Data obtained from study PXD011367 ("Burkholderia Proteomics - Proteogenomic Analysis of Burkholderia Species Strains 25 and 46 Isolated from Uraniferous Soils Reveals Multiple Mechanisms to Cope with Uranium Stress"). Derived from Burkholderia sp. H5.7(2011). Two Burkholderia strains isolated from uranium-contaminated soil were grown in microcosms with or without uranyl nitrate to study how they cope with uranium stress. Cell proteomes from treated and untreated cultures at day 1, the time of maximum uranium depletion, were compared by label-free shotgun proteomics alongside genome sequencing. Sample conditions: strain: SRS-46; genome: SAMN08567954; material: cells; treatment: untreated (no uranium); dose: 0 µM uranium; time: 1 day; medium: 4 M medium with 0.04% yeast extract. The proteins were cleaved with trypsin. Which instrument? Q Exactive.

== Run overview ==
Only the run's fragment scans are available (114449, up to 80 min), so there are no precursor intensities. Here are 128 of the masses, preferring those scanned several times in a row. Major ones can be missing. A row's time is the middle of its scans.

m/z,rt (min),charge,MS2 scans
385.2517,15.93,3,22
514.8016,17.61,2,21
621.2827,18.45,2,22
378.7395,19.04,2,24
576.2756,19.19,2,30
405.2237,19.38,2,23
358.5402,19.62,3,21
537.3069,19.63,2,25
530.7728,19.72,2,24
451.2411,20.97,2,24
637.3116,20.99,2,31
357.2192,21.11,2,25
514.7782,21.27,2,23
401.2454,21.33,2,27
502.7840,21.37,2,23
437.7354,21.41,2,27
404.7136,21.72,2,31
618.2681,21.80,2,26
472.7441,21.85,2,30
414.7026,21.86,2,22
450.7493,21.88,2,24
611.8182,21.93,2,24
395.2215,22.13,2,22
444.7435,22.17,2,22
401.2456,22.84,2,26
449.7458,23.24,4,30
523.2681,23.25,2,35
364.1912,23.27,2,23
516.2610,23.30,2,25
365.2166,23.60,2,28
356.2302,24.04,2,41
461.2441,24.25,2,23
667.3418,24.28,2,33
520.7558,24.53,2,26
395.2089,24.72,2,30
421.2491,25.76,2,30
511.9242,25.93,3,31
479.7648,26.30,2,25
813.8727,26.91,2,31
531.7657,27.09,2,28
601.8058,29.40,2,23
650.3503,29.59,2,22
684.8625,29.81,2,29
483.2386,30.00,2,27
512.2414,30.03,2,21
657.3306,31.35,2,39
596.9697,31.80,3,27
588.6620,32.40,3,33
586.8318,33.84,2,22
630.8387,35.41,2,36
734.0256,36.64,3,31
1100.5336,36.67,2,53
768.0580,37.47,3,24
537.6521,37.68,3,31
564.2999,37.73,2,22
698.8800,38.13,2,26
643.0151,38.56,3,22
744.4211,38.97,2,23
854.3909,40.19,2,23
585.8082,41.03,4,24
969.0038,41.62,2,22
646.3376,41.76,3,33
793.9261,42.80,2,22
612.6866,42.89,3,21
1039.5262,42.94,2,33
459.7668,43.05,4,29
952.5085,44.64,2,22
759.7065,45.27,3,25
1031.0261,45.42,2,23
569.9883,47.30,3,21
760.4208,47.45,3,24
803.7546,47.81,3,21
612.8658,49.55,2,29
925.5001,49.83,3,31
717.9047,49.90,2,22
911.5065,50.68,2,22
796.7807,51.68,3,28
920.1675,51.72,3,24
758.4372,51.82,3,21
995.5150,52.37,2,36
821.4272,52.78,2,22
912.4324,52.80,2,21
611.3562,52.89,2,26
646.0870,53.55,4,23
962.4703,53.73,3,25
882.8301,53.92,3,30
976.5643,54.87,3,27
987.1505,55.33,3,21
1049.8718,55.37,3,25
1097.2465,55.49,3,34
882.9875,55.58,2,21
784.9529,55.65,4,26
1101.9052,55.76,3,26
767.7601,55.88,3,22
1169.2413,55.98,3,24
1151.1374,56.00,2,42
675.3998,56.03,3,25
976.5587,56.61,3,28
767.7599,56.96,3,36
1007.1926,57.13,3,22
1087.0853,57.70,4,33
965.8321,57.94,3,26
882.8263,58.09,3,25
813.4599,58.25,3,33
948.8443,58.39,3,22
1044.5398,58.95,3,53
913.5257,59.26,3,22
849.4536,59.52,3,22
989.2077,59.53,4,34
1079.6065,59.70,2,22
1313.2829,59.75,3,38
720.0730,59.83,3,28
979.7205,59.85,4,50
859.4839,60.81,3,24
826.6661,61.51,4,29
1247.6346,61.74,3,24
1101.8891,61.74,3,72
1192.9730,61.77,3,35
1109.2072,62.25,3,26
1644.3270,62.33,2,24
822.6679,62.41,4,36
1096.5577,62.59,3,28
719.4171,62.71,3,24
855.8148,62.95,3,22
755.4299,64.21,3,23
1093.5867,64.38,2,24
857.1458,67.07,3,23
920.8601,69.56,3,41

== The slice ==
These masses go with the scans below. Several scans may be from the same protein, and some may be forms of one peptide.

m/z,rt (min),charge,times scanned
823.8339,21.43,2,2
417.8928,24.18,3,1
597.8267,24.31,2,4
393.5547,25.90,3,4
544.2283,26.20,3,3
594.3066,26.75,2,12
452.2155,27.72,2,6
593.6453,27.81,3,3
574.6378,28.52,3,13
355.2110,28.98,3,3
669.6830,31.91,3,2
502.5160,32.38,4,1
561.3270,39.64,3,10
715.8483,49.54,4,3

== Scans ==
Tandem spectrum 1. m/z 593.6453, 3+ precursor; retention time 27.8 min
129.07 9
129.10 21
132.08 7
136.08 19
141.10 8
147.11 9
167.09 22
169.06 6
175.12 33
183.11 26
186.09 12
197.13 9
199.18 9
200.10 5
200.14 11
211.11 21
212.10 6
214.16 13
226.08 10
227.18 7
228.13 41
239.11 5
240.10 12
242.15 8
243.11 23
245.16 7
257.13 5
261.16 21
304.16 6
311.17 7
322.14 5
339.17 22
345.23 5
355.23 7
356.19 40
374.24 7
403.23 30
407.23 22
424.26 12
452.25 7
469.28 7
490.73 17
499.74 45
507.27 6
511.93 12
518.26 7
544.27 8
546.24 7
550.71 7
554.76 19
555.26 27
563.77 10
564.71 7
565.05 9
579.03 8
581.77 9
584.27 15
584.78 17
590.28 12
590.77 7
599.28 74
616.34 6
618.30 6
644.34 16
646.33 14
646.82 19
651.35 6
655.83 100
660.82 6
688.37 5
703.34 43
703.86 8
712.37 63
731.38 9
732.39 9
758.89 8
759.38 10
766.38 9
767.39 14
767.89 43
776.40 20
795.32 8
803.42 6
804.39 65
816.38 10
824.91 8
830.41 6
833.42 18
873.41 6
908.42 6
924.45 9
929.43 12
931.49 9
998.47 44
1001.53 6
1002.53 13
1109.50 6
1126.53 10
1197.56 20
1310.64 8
Rank 1: LNQLLAQH[+57.0215]TGQDVER
ID confidence: high, 90%
Matched peaks:
175.12: y1
186.09: internal GQ
199.18: internal LL-CO
200.10: internal AQ
200.14: a2
211.11: b2-NH3
214.16: internal QL-CO
227.18: internal LL
228.13: b2
242.15: internal QL
243.11: internal NQ
304.16: y2
339.17: b3-NH3
355.23: internal QLL
356.19: b3
403.23: y3
452.25: b4-NH3
469.28: b4
490.73: y8-H2O²⁺
499.74: y8²⁺
507.27: internal LAQH[+57.0215]
518.26: y4
554.76: y9-H2O²⁺
555.26: y9-NH3²⁺
563.77: y9²⁺
590.28: y10-H2O²⁺
590.77: y10-NH3²⁺
599.28: y10²⁺
646.82: y11-H2O²⁺
655.83: y11²⁺
703.34: y6
703.86: y12-NH3²⁺
712.37: y12²⁺
767.39: y13-H2O²⁺
767.89: y13-NH3²⁺
776.40: y13²⁺
804.39: y7
824.91: y14-NH3²⁺
833.42: y14²⁺
998.47: y8
1109.50: y9-NH3
1126.53: y9
1197.56: y10
1310.64: y11

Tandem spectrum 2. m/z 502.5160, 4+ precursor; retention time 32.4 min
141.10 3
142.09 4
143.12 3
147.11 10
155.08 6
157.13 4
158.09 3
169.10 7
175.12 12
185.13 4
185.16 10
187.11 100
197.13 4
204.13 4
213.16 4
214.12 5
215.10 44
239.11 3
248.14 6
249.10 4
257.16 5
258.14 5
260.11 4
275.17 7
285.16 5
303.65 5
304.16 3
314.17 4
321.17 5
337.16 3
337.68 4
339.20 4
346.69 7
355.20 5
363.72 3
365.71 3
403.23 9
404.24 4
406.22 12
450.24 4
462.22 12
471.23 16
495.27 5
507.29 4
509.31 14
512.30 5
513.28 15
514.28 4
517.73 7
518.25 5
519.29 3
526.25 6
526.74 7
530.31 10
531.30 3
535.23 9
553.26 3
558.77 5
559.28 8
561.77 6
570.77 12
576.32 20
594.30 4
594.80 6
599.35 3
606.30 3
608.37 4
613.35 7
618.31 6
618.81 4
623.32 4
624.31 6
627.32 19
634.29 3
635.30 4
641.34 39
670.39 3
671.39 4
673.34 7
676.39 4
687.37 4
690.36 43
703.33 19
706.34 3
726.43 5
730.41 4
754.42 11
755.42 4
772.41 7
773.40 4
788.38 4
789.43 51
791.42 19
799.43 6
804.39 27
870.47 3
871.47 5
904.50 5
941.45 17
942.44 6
Relative to scan 1, this peptide measures about 228.12 Da heavier. Recurring here: scan 1's y1, y2, y3, y6 and y7.
Rank 1: ERLNQLLAQHTGQDVER
ID confidence: very high, 99%
Matched peaks:
158.09: y1-NH3
175.12: y1
248.14: b4-H2O²⁺
304.16: y2
321.17: b5²⁺
337.16: internal AQH
403.23: y3
450.24: internal LAQH
462.22: y8-H2O²⁺
471.23: y8²⁺
495.27: b4-H2O
513.28: b4
526.25: y9-H2O²⁺
526.74: y9-NH3²⁺
561.77: y10-H2O²⁺
570.77: y10²⁺
613.35: a5
618.31: y11-H2O²⁺
618.81: y11-NH3²⁺
623.32: b5-H2O
624.31: b5-NH3
627.32: y11²⁺
641.34: b5
703.33: y6
726.43: a6
754.42: b6
804.39: y7
941.45: y8

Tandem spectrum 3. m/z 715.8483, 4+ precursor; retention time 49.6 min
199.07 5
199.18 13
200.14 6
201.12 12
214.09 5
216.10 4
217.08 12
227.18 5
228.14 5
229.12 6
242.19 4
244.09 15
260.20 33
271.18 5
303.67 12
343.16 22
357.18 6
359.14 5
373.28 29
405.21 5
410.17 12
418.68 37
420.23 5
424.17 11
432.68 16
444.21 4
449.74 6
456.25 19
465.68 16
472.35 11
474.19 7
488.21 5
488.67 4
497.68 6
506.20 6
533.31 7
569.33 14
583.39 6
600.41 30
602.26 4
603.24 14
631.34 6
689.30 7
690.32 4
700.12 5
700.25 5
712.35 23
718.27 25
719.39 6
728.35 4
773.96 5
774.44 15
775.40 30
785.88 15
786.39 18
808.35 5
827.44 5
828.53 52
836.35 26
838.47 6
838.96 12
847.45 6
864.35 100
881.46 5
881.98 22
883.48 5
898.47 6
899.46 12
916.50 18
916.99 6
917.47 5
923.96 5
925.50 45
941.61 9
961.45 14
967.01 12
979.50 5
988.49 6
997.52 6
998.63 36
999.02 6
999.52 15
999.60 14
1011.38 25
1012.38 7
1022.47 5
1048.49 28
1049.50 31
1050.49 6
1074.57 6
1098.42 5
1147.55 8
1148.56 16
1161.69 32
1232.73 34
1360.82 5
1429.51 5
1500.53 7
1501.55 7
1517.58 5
Rank 1: DTDRDNFM[+15.9949]SSEDAKAYGLIDQVLLK
ID confidence: very high, 99%
Matched peaks:
199.07: b2-H2O
199.18: internal LI-CO
200.14: internal AK
201.12: internal ID-CO
216.10: internal DQ-CO
217.08: b2
227.18: internal LI
228.14: internal QV
229.12: internal ID
242.19: y2-H2O
244.09: internal DQ
260.20: y2
271.18: internal AKA
343.16: internal DQV
357.18: internal IDQ
359.14: b6²⁺
373.28: y3
405.21: internal AYGL
420.23: internal KAYG
424.17: b7-NH3²⁺
432.68: b7²⁺
444.21: internal EDAK
456.25: internal IDQV
472.35: y4
488.21: b4
497.68: b8-NH3²⁺
506.20: b8²⁺
583.39: y5-NH3
600.41: y5
603.24: b5
700.25: b6-NH3
773.96: y14²⁺
836.35: a7
838.47: y15²⁺
864.35: b7
881.98: y16²⁺
916.50: y17-H2O²⁺
916.99: y17-NH3²⁺
925.50: y17²⁺
941.61: y8
998.63: y9
999.02: y18²⁺
1011.38: b8
1098.42: b9
1161.69: y10
1232.73: y11
1360.82: y12
1429.51: b12

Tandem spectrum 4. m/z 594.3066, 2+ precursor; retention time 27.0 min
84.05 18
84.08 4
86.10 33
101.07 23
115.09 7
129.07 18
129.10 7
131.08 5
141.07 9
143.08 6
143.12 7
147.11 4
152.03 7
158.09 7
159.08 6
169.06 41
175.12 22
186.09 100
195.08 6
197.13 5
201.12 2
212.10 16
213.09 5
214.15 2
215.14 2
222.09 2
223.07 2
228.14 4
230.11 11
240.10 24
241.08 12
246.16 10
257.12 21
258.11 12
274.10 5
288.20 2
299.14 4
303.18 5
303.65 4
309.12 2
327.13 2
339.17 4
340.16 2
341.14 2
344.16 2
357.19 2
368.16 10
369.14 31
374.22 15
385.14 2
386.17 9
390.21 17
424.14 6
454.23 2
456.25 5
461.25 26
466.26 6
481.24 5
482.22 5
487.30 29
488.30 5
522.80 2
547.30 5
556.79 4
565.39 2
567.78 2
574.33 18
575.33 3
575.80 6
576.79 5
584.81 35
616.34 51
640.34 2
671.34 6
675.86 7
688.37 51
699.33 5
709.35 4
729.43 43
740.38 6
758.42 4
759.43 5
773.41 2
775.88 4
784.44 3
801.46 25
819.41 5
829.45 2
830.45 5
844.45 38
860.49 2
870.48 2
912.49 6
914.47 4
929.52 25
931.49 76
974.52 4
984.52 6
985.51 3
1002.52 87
Rank 1: GQASDIEIQAR
ID confidence: very high, 99%
Matched peaks:
84.05: imm E-H2O
86.10: imm L/I
101.07: imm Q
131.08: internal AS-CO
141.07: internal AS-H2O
158.09: a2
159.08: internal AS
169.06: b2-NH3
175.12: y1
186.09: b2
240.10: b3-NH3
246.16: y2
257.12: b3
274.10: internal ASD
327.13: b4-NH3
344.16: b4
357.19: y3-NH3
374.22: y3
487.30: y4
556.79: y10-H2O²⁺
616.34: y5
729.43: y6
844.45: y7
931.49: y8
984.52: y9-H2O
985.51: y9-NH3
1002.52: y9

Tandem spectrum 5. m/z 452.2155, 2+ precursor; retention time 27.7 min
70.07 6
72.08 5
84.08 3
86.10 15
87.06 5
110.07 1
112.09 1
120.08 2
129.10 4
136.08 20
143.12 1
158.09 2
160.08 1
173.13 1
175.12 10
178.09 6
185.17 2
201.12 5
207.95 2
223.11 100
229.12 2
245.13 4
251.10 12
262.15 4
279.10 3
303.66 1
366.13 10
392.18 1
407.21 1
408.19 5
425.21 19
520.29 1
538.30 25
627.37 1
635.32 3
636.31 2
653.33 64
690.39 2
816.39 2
Rank 1: SYDIYSR
ID confidence: very high, 99%
Matched peaks:
86.10: imm L/I
112.09: imm R-NH3
136.08: imm Y
158.09: y1-NH3
175.12: y1
201.12: internal DI-CO
223.11: a2
229.12: internal DI
245.13: y2-NH3
251.10: b2
262.15: y2
279.10: internal YD
366.13: b3
392.18: internal YDI
407.21: y3-H2O
408.19: y3-NH3
425.21: y3
520.29: y4-H2O
538.30: y4
635.32: y5-H2O
653.33: y5
816.39: y6

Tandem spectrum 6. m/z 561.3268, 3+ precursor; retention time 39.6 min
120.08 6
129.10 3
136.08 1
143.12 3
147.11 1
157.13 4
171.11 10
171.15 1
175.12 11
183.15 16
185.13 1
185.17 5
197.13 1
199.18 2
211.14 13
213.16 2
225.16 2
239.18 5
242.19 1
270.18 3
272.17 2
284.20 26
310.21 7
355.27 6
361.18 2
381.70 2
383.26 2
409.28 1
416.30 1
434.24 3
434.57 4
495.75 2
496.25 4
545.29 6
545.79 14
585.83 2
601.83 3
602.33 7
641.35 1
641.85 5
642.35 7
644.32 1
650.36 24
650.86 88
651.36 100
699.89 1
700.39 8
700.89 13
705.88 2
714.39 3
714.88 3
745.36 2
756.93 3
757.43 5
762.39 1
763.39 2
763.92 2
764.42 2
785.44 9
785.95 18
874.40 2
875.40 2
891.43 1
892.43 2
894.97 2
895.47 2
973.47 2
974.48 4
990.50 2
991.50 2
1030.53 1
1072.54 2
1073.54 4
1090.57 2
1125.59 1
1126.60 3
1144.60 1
Rank 1: LGLVPIVVETSGRGER
ID confidence: very high, 99%
Matched peaks:
143.12: a2
171.11: b2
175.12: y1
270.18: internal GLV
284.20: b3
310.21: internal LVP
355.27: a4
361.18: y3
381.70: y7²⁺
383.26: b4
409.28: internal VPIV
495.75: y9²⁺
545.29: y10²⁺
601.83: y11²⁺
641.35: y12-H2O²⁺
644.32: y6-NH3
650.36: y12²⁺
699.89: y13²⁺
745.36: y7-NH3
762.39: y7
874.40: y8-NH3
891.43: y8
973.47: y9-NH3
990.50: y9
991.50: y9+i
1072.54: y10-NH3

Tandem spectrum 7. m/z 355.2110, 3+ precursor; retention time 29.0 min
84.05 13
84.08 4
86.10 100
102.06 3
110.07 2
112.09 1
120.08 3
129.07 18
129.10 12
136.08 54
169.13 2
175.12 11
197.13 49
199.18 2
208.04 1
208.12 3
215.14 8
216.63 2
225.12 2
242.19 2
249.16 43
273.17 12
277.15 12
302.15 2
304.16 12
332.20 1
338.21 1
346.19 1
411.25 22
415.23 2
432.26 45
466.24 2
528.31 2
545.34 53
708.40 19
Rank 1: EILYLKER
ID confidence: very high, 99%
Matched peaks:
84.05: imm E-H2O
84.08: imm K-NH3
86.10: imm L/I
102.06: a1
112.09: imm R-NH3
136.08: imm Y
175.12: y1
208.12: y3-NH3²⁺
215.14: a2
216.63: y3²⁺
225.12: b2-H2O
242.19: internal LK
249.16: internal LY-CO
273.17: y4²⁺
277.15: internal LY
304.16: y2
338.21: b3-H2O
346.19: y5-NH3²⁺
411.25: y6²⁺
415.23: y3-NH3
432.26: y3
528.31: y4-NH3
545.34: y4
708.40: y5

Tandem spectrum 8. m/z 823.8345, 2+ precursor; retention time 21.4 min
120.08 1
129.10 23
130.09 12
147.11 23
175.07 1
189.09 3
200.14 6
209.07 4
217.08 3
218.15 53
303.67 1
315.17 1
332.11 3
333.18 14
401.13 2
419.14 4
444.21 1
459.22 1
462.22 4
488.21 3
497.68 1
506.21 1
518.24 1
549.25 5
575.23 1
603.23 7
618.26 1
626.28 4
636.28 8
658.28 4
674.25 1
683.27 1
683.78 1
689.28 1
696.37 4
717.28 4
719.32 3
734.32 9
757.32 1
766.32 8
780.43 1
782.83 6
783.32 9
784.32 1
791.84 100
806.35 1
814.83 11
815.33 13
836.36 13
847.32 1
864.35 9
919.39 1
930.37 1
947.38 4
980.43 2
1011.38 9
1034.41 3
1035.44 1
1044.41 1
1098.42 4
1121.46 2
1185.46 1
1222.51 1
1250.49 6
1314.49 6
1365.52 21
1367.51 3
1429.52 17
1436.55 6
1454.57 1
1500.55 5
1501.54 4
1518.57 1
Against scan 3, this peptide measures about 1213.71 Da lighter. The peaks in common include that scan's b2, b4, b5, b7, b8, b9 and b12. Moved by the same mass: scan 3's y12 to 147.11 (y1 here).
Rank 1: DTDRDNFM[+15.9949]SSEDAK
ID confidence: very high, 99%
Matched peaks:
120.08: imm F
129.10: y1-H2O
130.09: y1-NH3
147.11: y1
175.07: internal SS
189.09: a2
200.14: y2-H2O
217.08: b2
218.15: y2
315.17: y3-H2O
332.11: b3
333.18: y3
419.14: internal SSED
444.21: y4-H2O
462.22: y4
488.21: b4
497.68: b8-NH3²⁺
549.25: y5
603.23: b5
626.28: y11-CH4SO²⁺
636.28: y6
658.28: y11²⁺
717.28: b6
719.32: y7-CH4SO
734.32: y13-CH4SO²⁺
757.32: y13-H2O²⁺
766.32: y13²⁺
783.32: y7
791.84: p-CH4SO²⁺
814.83: p-H2O²⁺
815.33: p-NH3²⁺
836.36: a7
847.32: b7-NH3
864.35: b7
947.38: b8-CH4SO
980.43: y9-CH4SO
1011.38: b8
1034.41: b9-CH4SO
1098.42: b9
1185.46: b10
1250.49: b11-CH4SO
1314.49: b11
1365.52: b12-CH4SO
1429.52: b12
1436.55: b13-CH4SO
1500.55: b13

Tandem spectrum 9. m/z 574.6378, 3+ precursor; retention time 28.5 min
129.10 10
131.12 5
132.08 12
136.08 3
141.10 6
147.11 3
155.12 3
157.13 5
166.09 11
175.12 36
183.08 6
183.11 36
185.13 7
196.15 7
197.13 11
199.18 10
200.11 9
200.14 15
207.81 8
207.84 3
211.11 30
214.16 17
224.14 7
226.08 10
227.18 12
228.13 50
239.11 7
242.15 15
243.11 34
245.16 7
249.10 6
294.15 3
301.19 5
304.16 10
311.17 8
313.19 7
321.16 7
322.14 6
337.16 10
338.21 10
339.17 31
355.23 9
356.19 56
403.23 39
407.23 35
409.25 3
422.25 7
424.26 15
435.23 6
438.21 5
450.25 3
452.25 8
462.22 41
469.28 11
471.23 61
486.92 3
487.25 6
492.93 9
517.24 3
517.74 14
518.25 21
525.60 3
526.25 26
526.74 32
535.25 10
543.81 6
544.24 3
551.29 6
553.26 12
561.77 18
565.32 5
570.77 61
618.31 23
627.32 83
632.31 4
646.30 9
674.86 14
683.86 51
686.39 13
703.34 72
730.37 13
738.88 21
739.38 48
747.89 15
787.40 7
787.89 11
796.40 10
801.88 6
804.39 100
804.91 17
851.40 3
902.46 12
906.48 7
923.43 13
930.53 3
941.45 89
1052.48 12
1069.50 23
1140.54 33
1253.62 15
Relative to scan 1, the neutral mass is about 57.02 Da lighter. Recurring here: that scan's b2, b3, b4, y1, y2, y3, y6 and y7. Moved by the same mass, divided by the ion's charge: that scan's y8 to 941.45, y8²⁺ to 471.23, y9 to 1069.50, y9²⁺ to 535.25, y10 to 1140.54.
Rank 1: LNQLLAQHTGQDVER
ID confidence: very high, 99%
Matched peaks:
157.13: internal LA-CO
175.12: y1
185.13: internal LA
199.18: internal LL-CO
200.11: internal AQ
200.14: a2
211.11: b2-NH3
214.16: internal QL-CO
227.18: internal LL
228.13: b2
239.11: internal HT
242.15: internal QL
243.11: internal NQ
304.16: y2
313.19: internal LAQ
337.16: internal AQH
339.17: b3-NH3
355.23: internal QLL
356.19: b3
403.23: y3
438.21: internal AQHT
450.25: internal LAQH
452.25: b4-NH3
462.22: y8-H2O²⁺
469.28: b4
471.23: y8²⁺
526.25: y9-H2O²⁺
526.74: y9-NH3²⁺
535.25: y9²⁺
561.77: y10-H2O²⁺
570.77: y10²⁺
618.31: y11-H2O²⁺
627.32: y11²⁺
674.86: y12-H2O²⁺
683.86: y12²⁺
703.34: y6
738.88: y13-H2O²⁺
739.38: y13-NH3²⁺
747.89: y13²⁺
796.40: y14-NH3²⁺
804.39: y7
804.91: y14²⁺
923.43: y8-H2O
941.45: y8
1052.48: y9-NH3
1069.50: y9
1140.54: y10
1253.62: y11

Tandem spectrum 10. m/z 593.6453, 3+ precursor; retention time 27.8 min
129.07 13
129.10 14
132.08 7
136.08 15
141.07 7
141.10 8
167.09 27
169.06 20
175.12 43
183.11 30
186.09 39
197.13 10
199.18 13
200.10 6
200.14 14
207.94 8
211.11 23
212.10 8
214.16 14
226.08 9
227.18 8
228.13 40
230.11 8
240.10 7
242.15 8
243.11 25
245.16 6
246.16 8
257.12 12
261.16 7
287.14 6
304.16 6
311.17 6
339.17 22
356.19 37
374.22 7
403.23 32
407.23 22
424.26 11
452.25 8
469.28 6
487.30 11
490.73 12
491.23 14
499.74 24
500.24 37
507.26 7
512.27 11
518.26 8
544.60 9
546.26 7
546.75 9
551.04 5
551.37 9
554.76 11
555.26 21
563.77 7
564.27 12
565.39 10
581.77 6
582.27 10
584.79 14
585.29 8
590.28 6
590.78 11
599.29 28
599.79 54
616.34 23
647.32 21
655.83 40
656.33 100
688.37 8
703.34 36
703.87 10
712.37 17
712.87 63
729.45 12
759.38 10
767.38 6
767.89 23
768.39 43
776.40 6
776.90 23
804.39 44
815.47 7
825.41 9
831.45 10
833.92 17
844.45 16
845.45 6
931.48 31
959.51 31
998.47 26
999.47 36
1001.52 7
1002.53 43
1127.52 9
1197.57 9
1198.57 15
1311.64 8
The same precursor as scan 1 and at about the same time. The peaks in common include scan 1's y8, y8²⁺, y9²⁺, y10, y10²⁺, y11²⁺, y12²⁺ and y13²⁺.
Rank 1: LNQLLAQH[+57.0215]TGQDVER
ID confidence: high, 90%
Matched peaks:
175.12: y1
200.14: a2
211.11: b2-NH3
228.13: b2
287.14: y2-NH3
304.16: y2
339.17: b3-NH3
356.19: b3
403.23: y3
452.25: b4-NH3
469.28: b4
490.73: y8-H2O²⁺
491.23: y8-H2O²⁺+i
499.74: y8²⁺
518.26: y4
554.76: y9-H2O²⁺
555.26: y9-NH3²⁺
563.77: y9²⁺
590.28: y10-H2O²⁺
599.29: y10²⁺
655.83: y11²⁺
703.34: y6
712.37: y12²⁺
767.89: y13-NH3²⁺
776.40: y13²⁺
804.39: y7
998.47: y8
1197.57: y10

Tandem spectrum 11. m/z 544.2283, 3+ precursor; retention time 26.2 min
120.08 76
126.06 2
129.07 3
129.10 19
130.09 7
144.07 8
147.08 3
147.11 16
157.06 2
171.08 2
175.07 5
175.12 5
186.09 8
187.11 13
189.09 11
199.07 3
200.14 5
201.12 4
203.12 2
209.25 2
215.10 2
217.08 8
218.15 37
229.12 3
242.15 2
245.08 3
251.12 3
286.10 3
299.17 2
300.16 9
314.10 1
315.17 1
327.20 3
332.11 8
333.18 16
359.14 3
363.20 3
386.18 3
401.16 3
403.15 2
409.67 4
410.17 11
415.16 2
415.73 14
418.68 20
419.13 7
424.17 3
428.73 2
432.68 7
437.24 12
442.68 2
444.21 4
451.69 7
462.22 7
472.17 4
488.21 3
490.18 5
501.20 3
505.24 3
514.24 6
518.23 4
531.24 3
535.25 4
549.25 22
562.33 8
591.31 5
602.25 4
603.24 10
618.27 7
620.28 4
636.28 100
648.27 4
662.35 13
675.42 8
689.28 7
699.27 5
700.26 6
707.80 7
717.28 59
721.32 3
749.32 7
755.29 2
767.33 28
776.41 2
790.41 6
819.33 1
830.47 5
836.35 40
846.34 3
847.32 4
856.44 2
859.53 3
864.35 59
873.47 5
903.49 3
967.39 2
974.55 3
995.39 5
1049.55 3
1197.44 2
Relative to scan 8, this peptide measures about 15.99 Da lighter. Recurring here: that scan's b6, b7, y1, y2, y3, y4, y5 and y6. Shifted by that mass: that scan's b8 to 995.39, y7 to 767.33.
Rank 1: DTDRDNFMSSEDAK
ID confidence: very high, 99%
Matched peaks:
120.08: imm F
129.10: y1-H2O
130.09: y1-NH3
147.08: internal SS-CO
147.11: y1
157.06: internal SS-H2O
175.07: internal SS
189.09: a2
199.07: b2-H2O
200.14: y2-H2O
201.12: y2-NH3
217.08: b2
218.15: y2
245.08: internal ED
314.10: b3-H2O
315.17: y3-H2O
332.11: b3
333.18: y3
359.14: b6²⁺
386.18: internal RDN
403.15: internal SEDA
424.17: b7-NH3²⁺
432.68: b7²⁺
444.21: y4-H2O
462.22: y4
488.21: b4
501.20: internal DRDN
531.24: y5-H2O
549.25: y5
603.24: b5
618.27: y6-H2O
636.28: y6
689.28: a6
699.27: b6-H2O
700.26: b6-NH3
707.80: y12²⁺
717.28: b6
749.32: y7-H2O
767.33: y7
836.35: a7
846.34: b7-H2O
847.32: b7-NH3
864.35: b7
967.39: a8
995.39: b8

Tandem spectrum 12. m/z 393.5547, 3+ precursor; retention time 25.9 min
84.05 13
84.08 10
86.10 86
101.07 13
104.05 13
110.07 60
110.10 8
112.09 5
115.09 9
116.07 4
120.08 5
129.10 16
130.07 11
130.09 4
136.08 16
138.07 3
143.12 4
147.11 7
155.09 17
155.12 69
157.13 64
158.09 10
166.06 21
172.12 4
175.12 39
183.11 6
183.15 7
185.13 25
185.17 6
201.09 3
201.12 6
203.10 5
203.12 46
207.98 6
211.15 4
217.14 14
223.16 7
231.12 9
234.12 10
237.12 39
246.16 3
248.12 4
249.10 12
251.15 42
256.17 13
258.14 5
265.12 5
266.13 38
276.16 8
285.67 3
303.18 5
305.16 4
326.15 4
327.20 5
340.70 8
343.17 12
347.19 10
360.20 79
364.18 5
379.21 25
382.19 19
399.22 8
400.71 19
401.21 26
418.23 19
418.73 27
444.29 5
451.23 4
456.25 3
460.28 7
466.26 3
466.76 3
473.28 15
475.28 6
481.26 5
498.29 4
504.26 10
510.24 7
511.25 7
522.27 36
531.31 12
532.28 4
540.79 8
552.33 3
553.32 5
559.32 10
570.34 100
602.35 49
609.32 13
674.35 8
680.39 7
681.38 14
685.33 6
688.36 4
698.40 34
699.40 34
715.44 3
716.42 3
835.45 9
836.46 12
Rank 1: VMIHQPLGGAR
ID confidence: very high, 99%
Matched peaks:
84.05: imm Q-NH3
86.10: imm L/I
101.07: imm Q
104.05: imm M
110.07: imm H
112.09: imm R-NH3
158.09: y1-NH3
175.12: y1
203.12: a2
231.12: b2
246.16: y2
285.67: y6²⁺
303.18: y3
305.16: b5²⁺
343.17: y4-NH3
360.20: y4
379.21: internal IHQ
382.19: internal MIH
418.23: y8²⁺
466.26: y9-NH3²⁺
466.76: y9-NH3²⁺+i
473.28: y5
481.26: b4
570.34: y6
609.32: b5
688.36: b6-H2O
698.40: y7
835.45: y8

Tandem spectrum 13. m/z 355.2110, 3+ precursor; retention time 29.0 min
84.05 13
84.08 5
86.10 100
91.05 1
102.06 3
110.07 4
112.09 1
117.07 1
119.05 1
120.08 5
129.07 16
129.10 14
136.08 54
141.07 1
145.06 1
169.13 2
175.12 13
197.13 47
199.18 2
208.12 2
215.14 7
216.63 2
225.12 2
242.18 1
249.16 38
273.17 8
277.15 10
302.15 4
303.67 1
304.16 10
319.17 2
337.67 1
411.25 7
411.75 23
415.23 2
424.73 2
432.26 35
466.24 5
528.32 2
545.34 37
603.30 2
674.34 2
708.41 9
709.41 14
The same precursor as scan 7 and at about the same time. The peaks in common include that scan's y1, y2, y3, y3²⁺, y4, y4²⁺, y5 and y6²⁺.
Rank 1: EILYLKER
ID confidence: very high, 99%
Matched peaks:
84.05: imm E-H2O
84.08: imm K-NH3
86.10: imm L/I
102.06: a1
112.09: imm R-NH3
136.08: imm Y
175.12: y1
208.12: y3-NH3²⁺
215.14: a2
216.63: y3²⁺
225.12: b2-H2O
242.18: internal LK
249.16: internal LY-CO
273.17: y4²⁺
277.15: internal LY
304.16: y2
411.25: y6²⁺
415.23: y3-NH3
432.26: y3
528.32: y4-NH3
545.34: y4
708.41: y5

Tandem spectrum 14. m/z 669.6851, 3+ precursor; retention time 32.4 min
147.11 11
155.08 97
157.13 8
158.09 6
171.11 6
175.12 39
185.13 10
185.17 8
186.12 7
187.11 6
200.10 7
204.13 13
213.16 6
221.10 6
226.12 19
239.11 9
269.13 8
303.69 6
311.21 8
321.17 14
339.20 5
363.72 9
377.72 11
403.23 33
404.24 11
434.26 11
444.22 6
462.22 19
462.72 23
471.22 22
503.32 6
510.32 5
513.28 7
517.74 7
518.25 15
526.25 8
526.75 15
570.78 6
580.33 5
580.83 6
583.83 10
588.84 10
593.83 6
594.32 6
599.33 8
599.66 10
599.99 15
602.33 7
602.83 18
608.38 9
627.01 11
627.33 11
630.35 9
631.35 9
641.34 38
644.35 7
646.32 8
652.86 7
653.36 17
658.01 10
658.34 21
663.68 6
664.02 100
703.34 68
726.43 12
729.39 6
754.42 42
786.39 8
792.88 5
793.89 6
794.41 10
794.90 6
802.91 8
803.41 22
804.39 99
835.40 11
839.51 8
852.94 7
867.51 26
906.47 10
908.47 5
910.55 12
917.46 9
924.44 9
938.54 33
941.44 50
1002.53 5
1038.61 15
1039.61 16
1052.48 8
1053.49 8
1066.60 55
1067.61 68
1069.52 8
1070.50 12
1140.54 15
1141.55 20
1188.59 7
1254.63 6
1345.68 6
The same neutral mass as scan 2, in a different charge state and at about the same time. The peaks in common include that scan's b6, y1, y3, y6, y7, y8, y8²⁺ and y10²⁺.
Rank 1: ERLNQLLAQHTGQDVER
ID confidence: very high, 99%
Matched peaks:
157.13: internal LA-CO
158.09: y1-NH3
175.12: y1
185.13: internal LA
200.10: internal AQ
221.10: internal HT-H2O
239.11: internal HT
269.13: b2-NH3
321.17: b5²⁺
377.72: b6²⁺
403.23: y3
434.26: b7²⁺
462.22: y8-H2O²⁺
471.22: y8²⁺
513.28: b4
526.25: y9-H2O²⁺
526.75: y9-NH3²⁺
570.78: y10²⁺
593.83: b10-NH3²⁺
602.33: b10²⁺
641.34: b5
644.35: b11-NH3²⁺
646.32: y5
652.86: b11²⁺
663.68: p-H2O³⁺
664.02: p-NH3³⁺
703.34: y6
726.43: a6
754.42: b6
802.91: b14²⁺
804.39: y7
839.51: a7
852.94: y15-NH3²⁺
867.51: b7
910.55: a8
938.54: b8
941.44: y8
1038.61: a9
1039.61: a9+i
1052.48: y9-NH3
1053.49: y9-NH3+i
1066.60: b9
1067.61: b9+i
1140.54: y10
1141.55: y10+i

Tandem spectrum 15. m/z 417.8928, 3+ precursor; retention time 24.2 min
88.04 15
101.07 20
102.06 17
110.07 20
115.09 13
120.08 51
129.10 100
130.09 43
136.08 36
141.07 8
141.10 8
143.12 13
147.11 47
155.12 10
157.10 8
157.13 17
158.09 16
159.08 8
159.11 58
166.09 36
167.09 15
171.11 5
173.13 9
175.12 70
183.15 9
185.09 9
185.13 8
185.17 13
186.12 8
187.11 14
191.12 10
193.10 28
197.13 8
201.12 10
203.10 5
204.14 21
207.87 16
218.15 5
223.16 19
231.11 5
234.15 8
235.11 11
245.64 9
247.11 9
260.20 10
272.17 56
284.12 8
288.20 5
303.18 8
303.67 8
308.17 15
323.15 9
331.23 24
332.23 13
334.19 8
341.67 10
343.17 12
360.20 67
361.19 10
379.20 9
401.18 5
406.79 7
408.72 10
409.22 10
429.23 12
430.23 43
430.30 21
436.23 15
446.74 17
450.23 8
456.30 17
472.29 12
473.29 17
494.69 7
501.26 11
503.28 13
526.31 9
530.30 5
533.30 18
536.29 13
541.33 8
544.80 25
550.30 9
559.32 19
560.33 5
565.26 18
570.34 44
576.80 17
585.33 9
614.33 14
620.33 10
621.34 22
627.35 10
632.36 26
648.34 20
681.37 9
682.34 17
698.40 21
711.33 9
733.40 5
Compared with scan 12, this peptide measures about 73.01 Da heavier. Shared peaks include scan 12's y1, y3, y5, y6 and y7. Moved by the same mass, divided by the ion's charge: scan 12's b5 to 682.34, b5²⁺ to 341.67.
Rank 1: VM[+15.9949]IH[+57.0215]QPLGGAR
ID confidence: moderate, 75%
Matched peaks:
101.07: imm Q
110.07: imm H
158.09: y1-NH3
175.12: y1
247.11: b2
303.18: y3
341.67: b5²⁺
343.17: y4-NH3
360.20: b3
446.74: b7²⁺
473.29: y5
503.28: y9²⁺
544.80: y10-CH4SO²⁺
570.34: y6
576.80: y10²⁺
681.37: y7-NH3
682.34: b5
698.40: y7

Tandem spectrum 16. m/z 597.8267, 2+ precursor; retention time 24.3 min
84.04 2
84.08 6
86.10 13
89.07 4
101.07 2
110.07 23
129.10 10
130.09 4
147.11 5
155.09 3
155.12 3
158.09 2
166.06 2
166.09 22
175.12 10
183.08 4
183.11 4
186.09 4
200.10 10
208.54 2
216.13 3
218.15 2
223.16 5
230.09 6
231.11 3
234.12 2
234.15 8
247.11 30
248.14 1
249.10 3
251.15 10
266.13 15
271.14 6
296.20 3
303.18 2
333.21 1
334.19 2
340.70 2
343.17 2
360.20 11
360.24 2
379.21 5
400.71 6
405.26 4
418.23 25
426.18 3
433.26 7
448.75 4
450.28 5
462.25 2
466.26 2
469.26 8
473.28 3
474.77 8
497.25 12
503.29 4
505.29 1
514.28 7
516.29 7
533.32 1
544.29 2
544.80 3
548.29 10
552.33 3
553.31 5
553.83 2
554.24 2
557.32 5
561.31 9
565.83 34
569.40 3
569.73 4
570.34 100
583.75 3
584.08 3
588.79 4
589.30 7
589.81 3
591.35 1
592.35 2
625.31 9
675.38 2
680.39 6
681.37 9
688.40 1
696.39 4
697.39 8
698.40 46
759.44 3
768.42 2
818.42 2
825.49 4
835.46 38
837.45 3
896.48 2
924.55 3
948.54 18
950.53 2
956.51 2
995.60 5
Compared with scan 12, the neutral mass is about 16.00 Da heavier. Recurring here: that scan's y1, y3, y5, y6 and y7. Moved by the same mass: scan 12's b2 to 247.11, b4 to 497.25, b5 to 625.31.
Rank 1: VM[+15.9949]IHQPLGGAR
ID confidence: very high, 99%
Matched peaks:
84.04: imm Q-NH3
86.10: imm L/I
101.07: imm Q
110.07: imm H
158.09: y1-NH3
175.12: y1
183.11: b2-CH4SO
186.09: internal GGA
223.16: internal IH-CO
247.11: b2
251.15: internal IH
266.13: internal HQ
296.20: b3-CH4SO
303.18: y3
343.17: y4-NH3
360.20: b3
379.21: internal IHQ
418.23: b7²⁺
433.26: b4-CH4SO
466.26: y9-NH3²⁺
469.26: a4
473.28: y5
474.77: y9²⁺
497.25: b4
516.29: y10-CH4SO²⁺
548.29: y10²⁺
553.31: y6-NH3
561.31: b5-CH4SO
565.83: p-CH4SO²⁺
570.34: y6
625.31: b5
681.37: y7-NH3
698.40: y7
818.42: b7-NH3
835.46: b7
948.54: y9

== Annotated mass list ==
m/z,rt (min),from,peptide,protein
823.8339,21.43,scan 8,DTDRDNFM[+15.9949]SSEDAK,clpP
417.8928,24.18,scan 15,VM[+15.9949]IH[+57.0215]QPLGGAR (uncertain),"clpP, if the peptide is right"
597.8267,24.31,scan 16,VM[+15.9949]IHQPLGGAR,clpP
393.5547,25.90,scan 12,VMIHQPLGGAR,clpP
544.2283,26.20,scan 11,DTDRDNFMSSEDAK,clpP
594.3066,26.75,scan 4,GQASDIEIQAR,clpP
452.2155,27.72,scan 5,SYDIYSR,clpP
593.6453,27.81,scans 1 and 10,LNQLLAQH[+57.0215]TGQDVER,clpP
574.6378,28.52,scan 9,LNQLLAQHTGQDVER,clpP
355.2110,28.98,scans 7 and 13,EILYLKER,clpP
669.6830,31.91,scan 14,ERLNQLLAQHTGQDVER,clpP
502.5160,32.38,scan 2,ERLNQLLAQHTGQDVER,clpP
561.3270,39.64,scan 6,LGLVPIVVETSGRGER,clpP
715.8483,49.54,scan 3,DTDRDNFM[+15.9949]SSEDAKAYGLIDQVLLK,clpP

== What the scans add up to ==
- Scans 1, 2, 3, 4, 5, 6, 7, 8, 9, 10, 11, 12, 13, 14 and 16: 9 peptides of ATP-dependent Clp protease proteolytic subunit (clpP, A0A125BKY4, Burkholderia ubonensis). These scans cover residues 24-46, 143-187 and 191-215 of its 217 residues. Scan 15 may belong here too.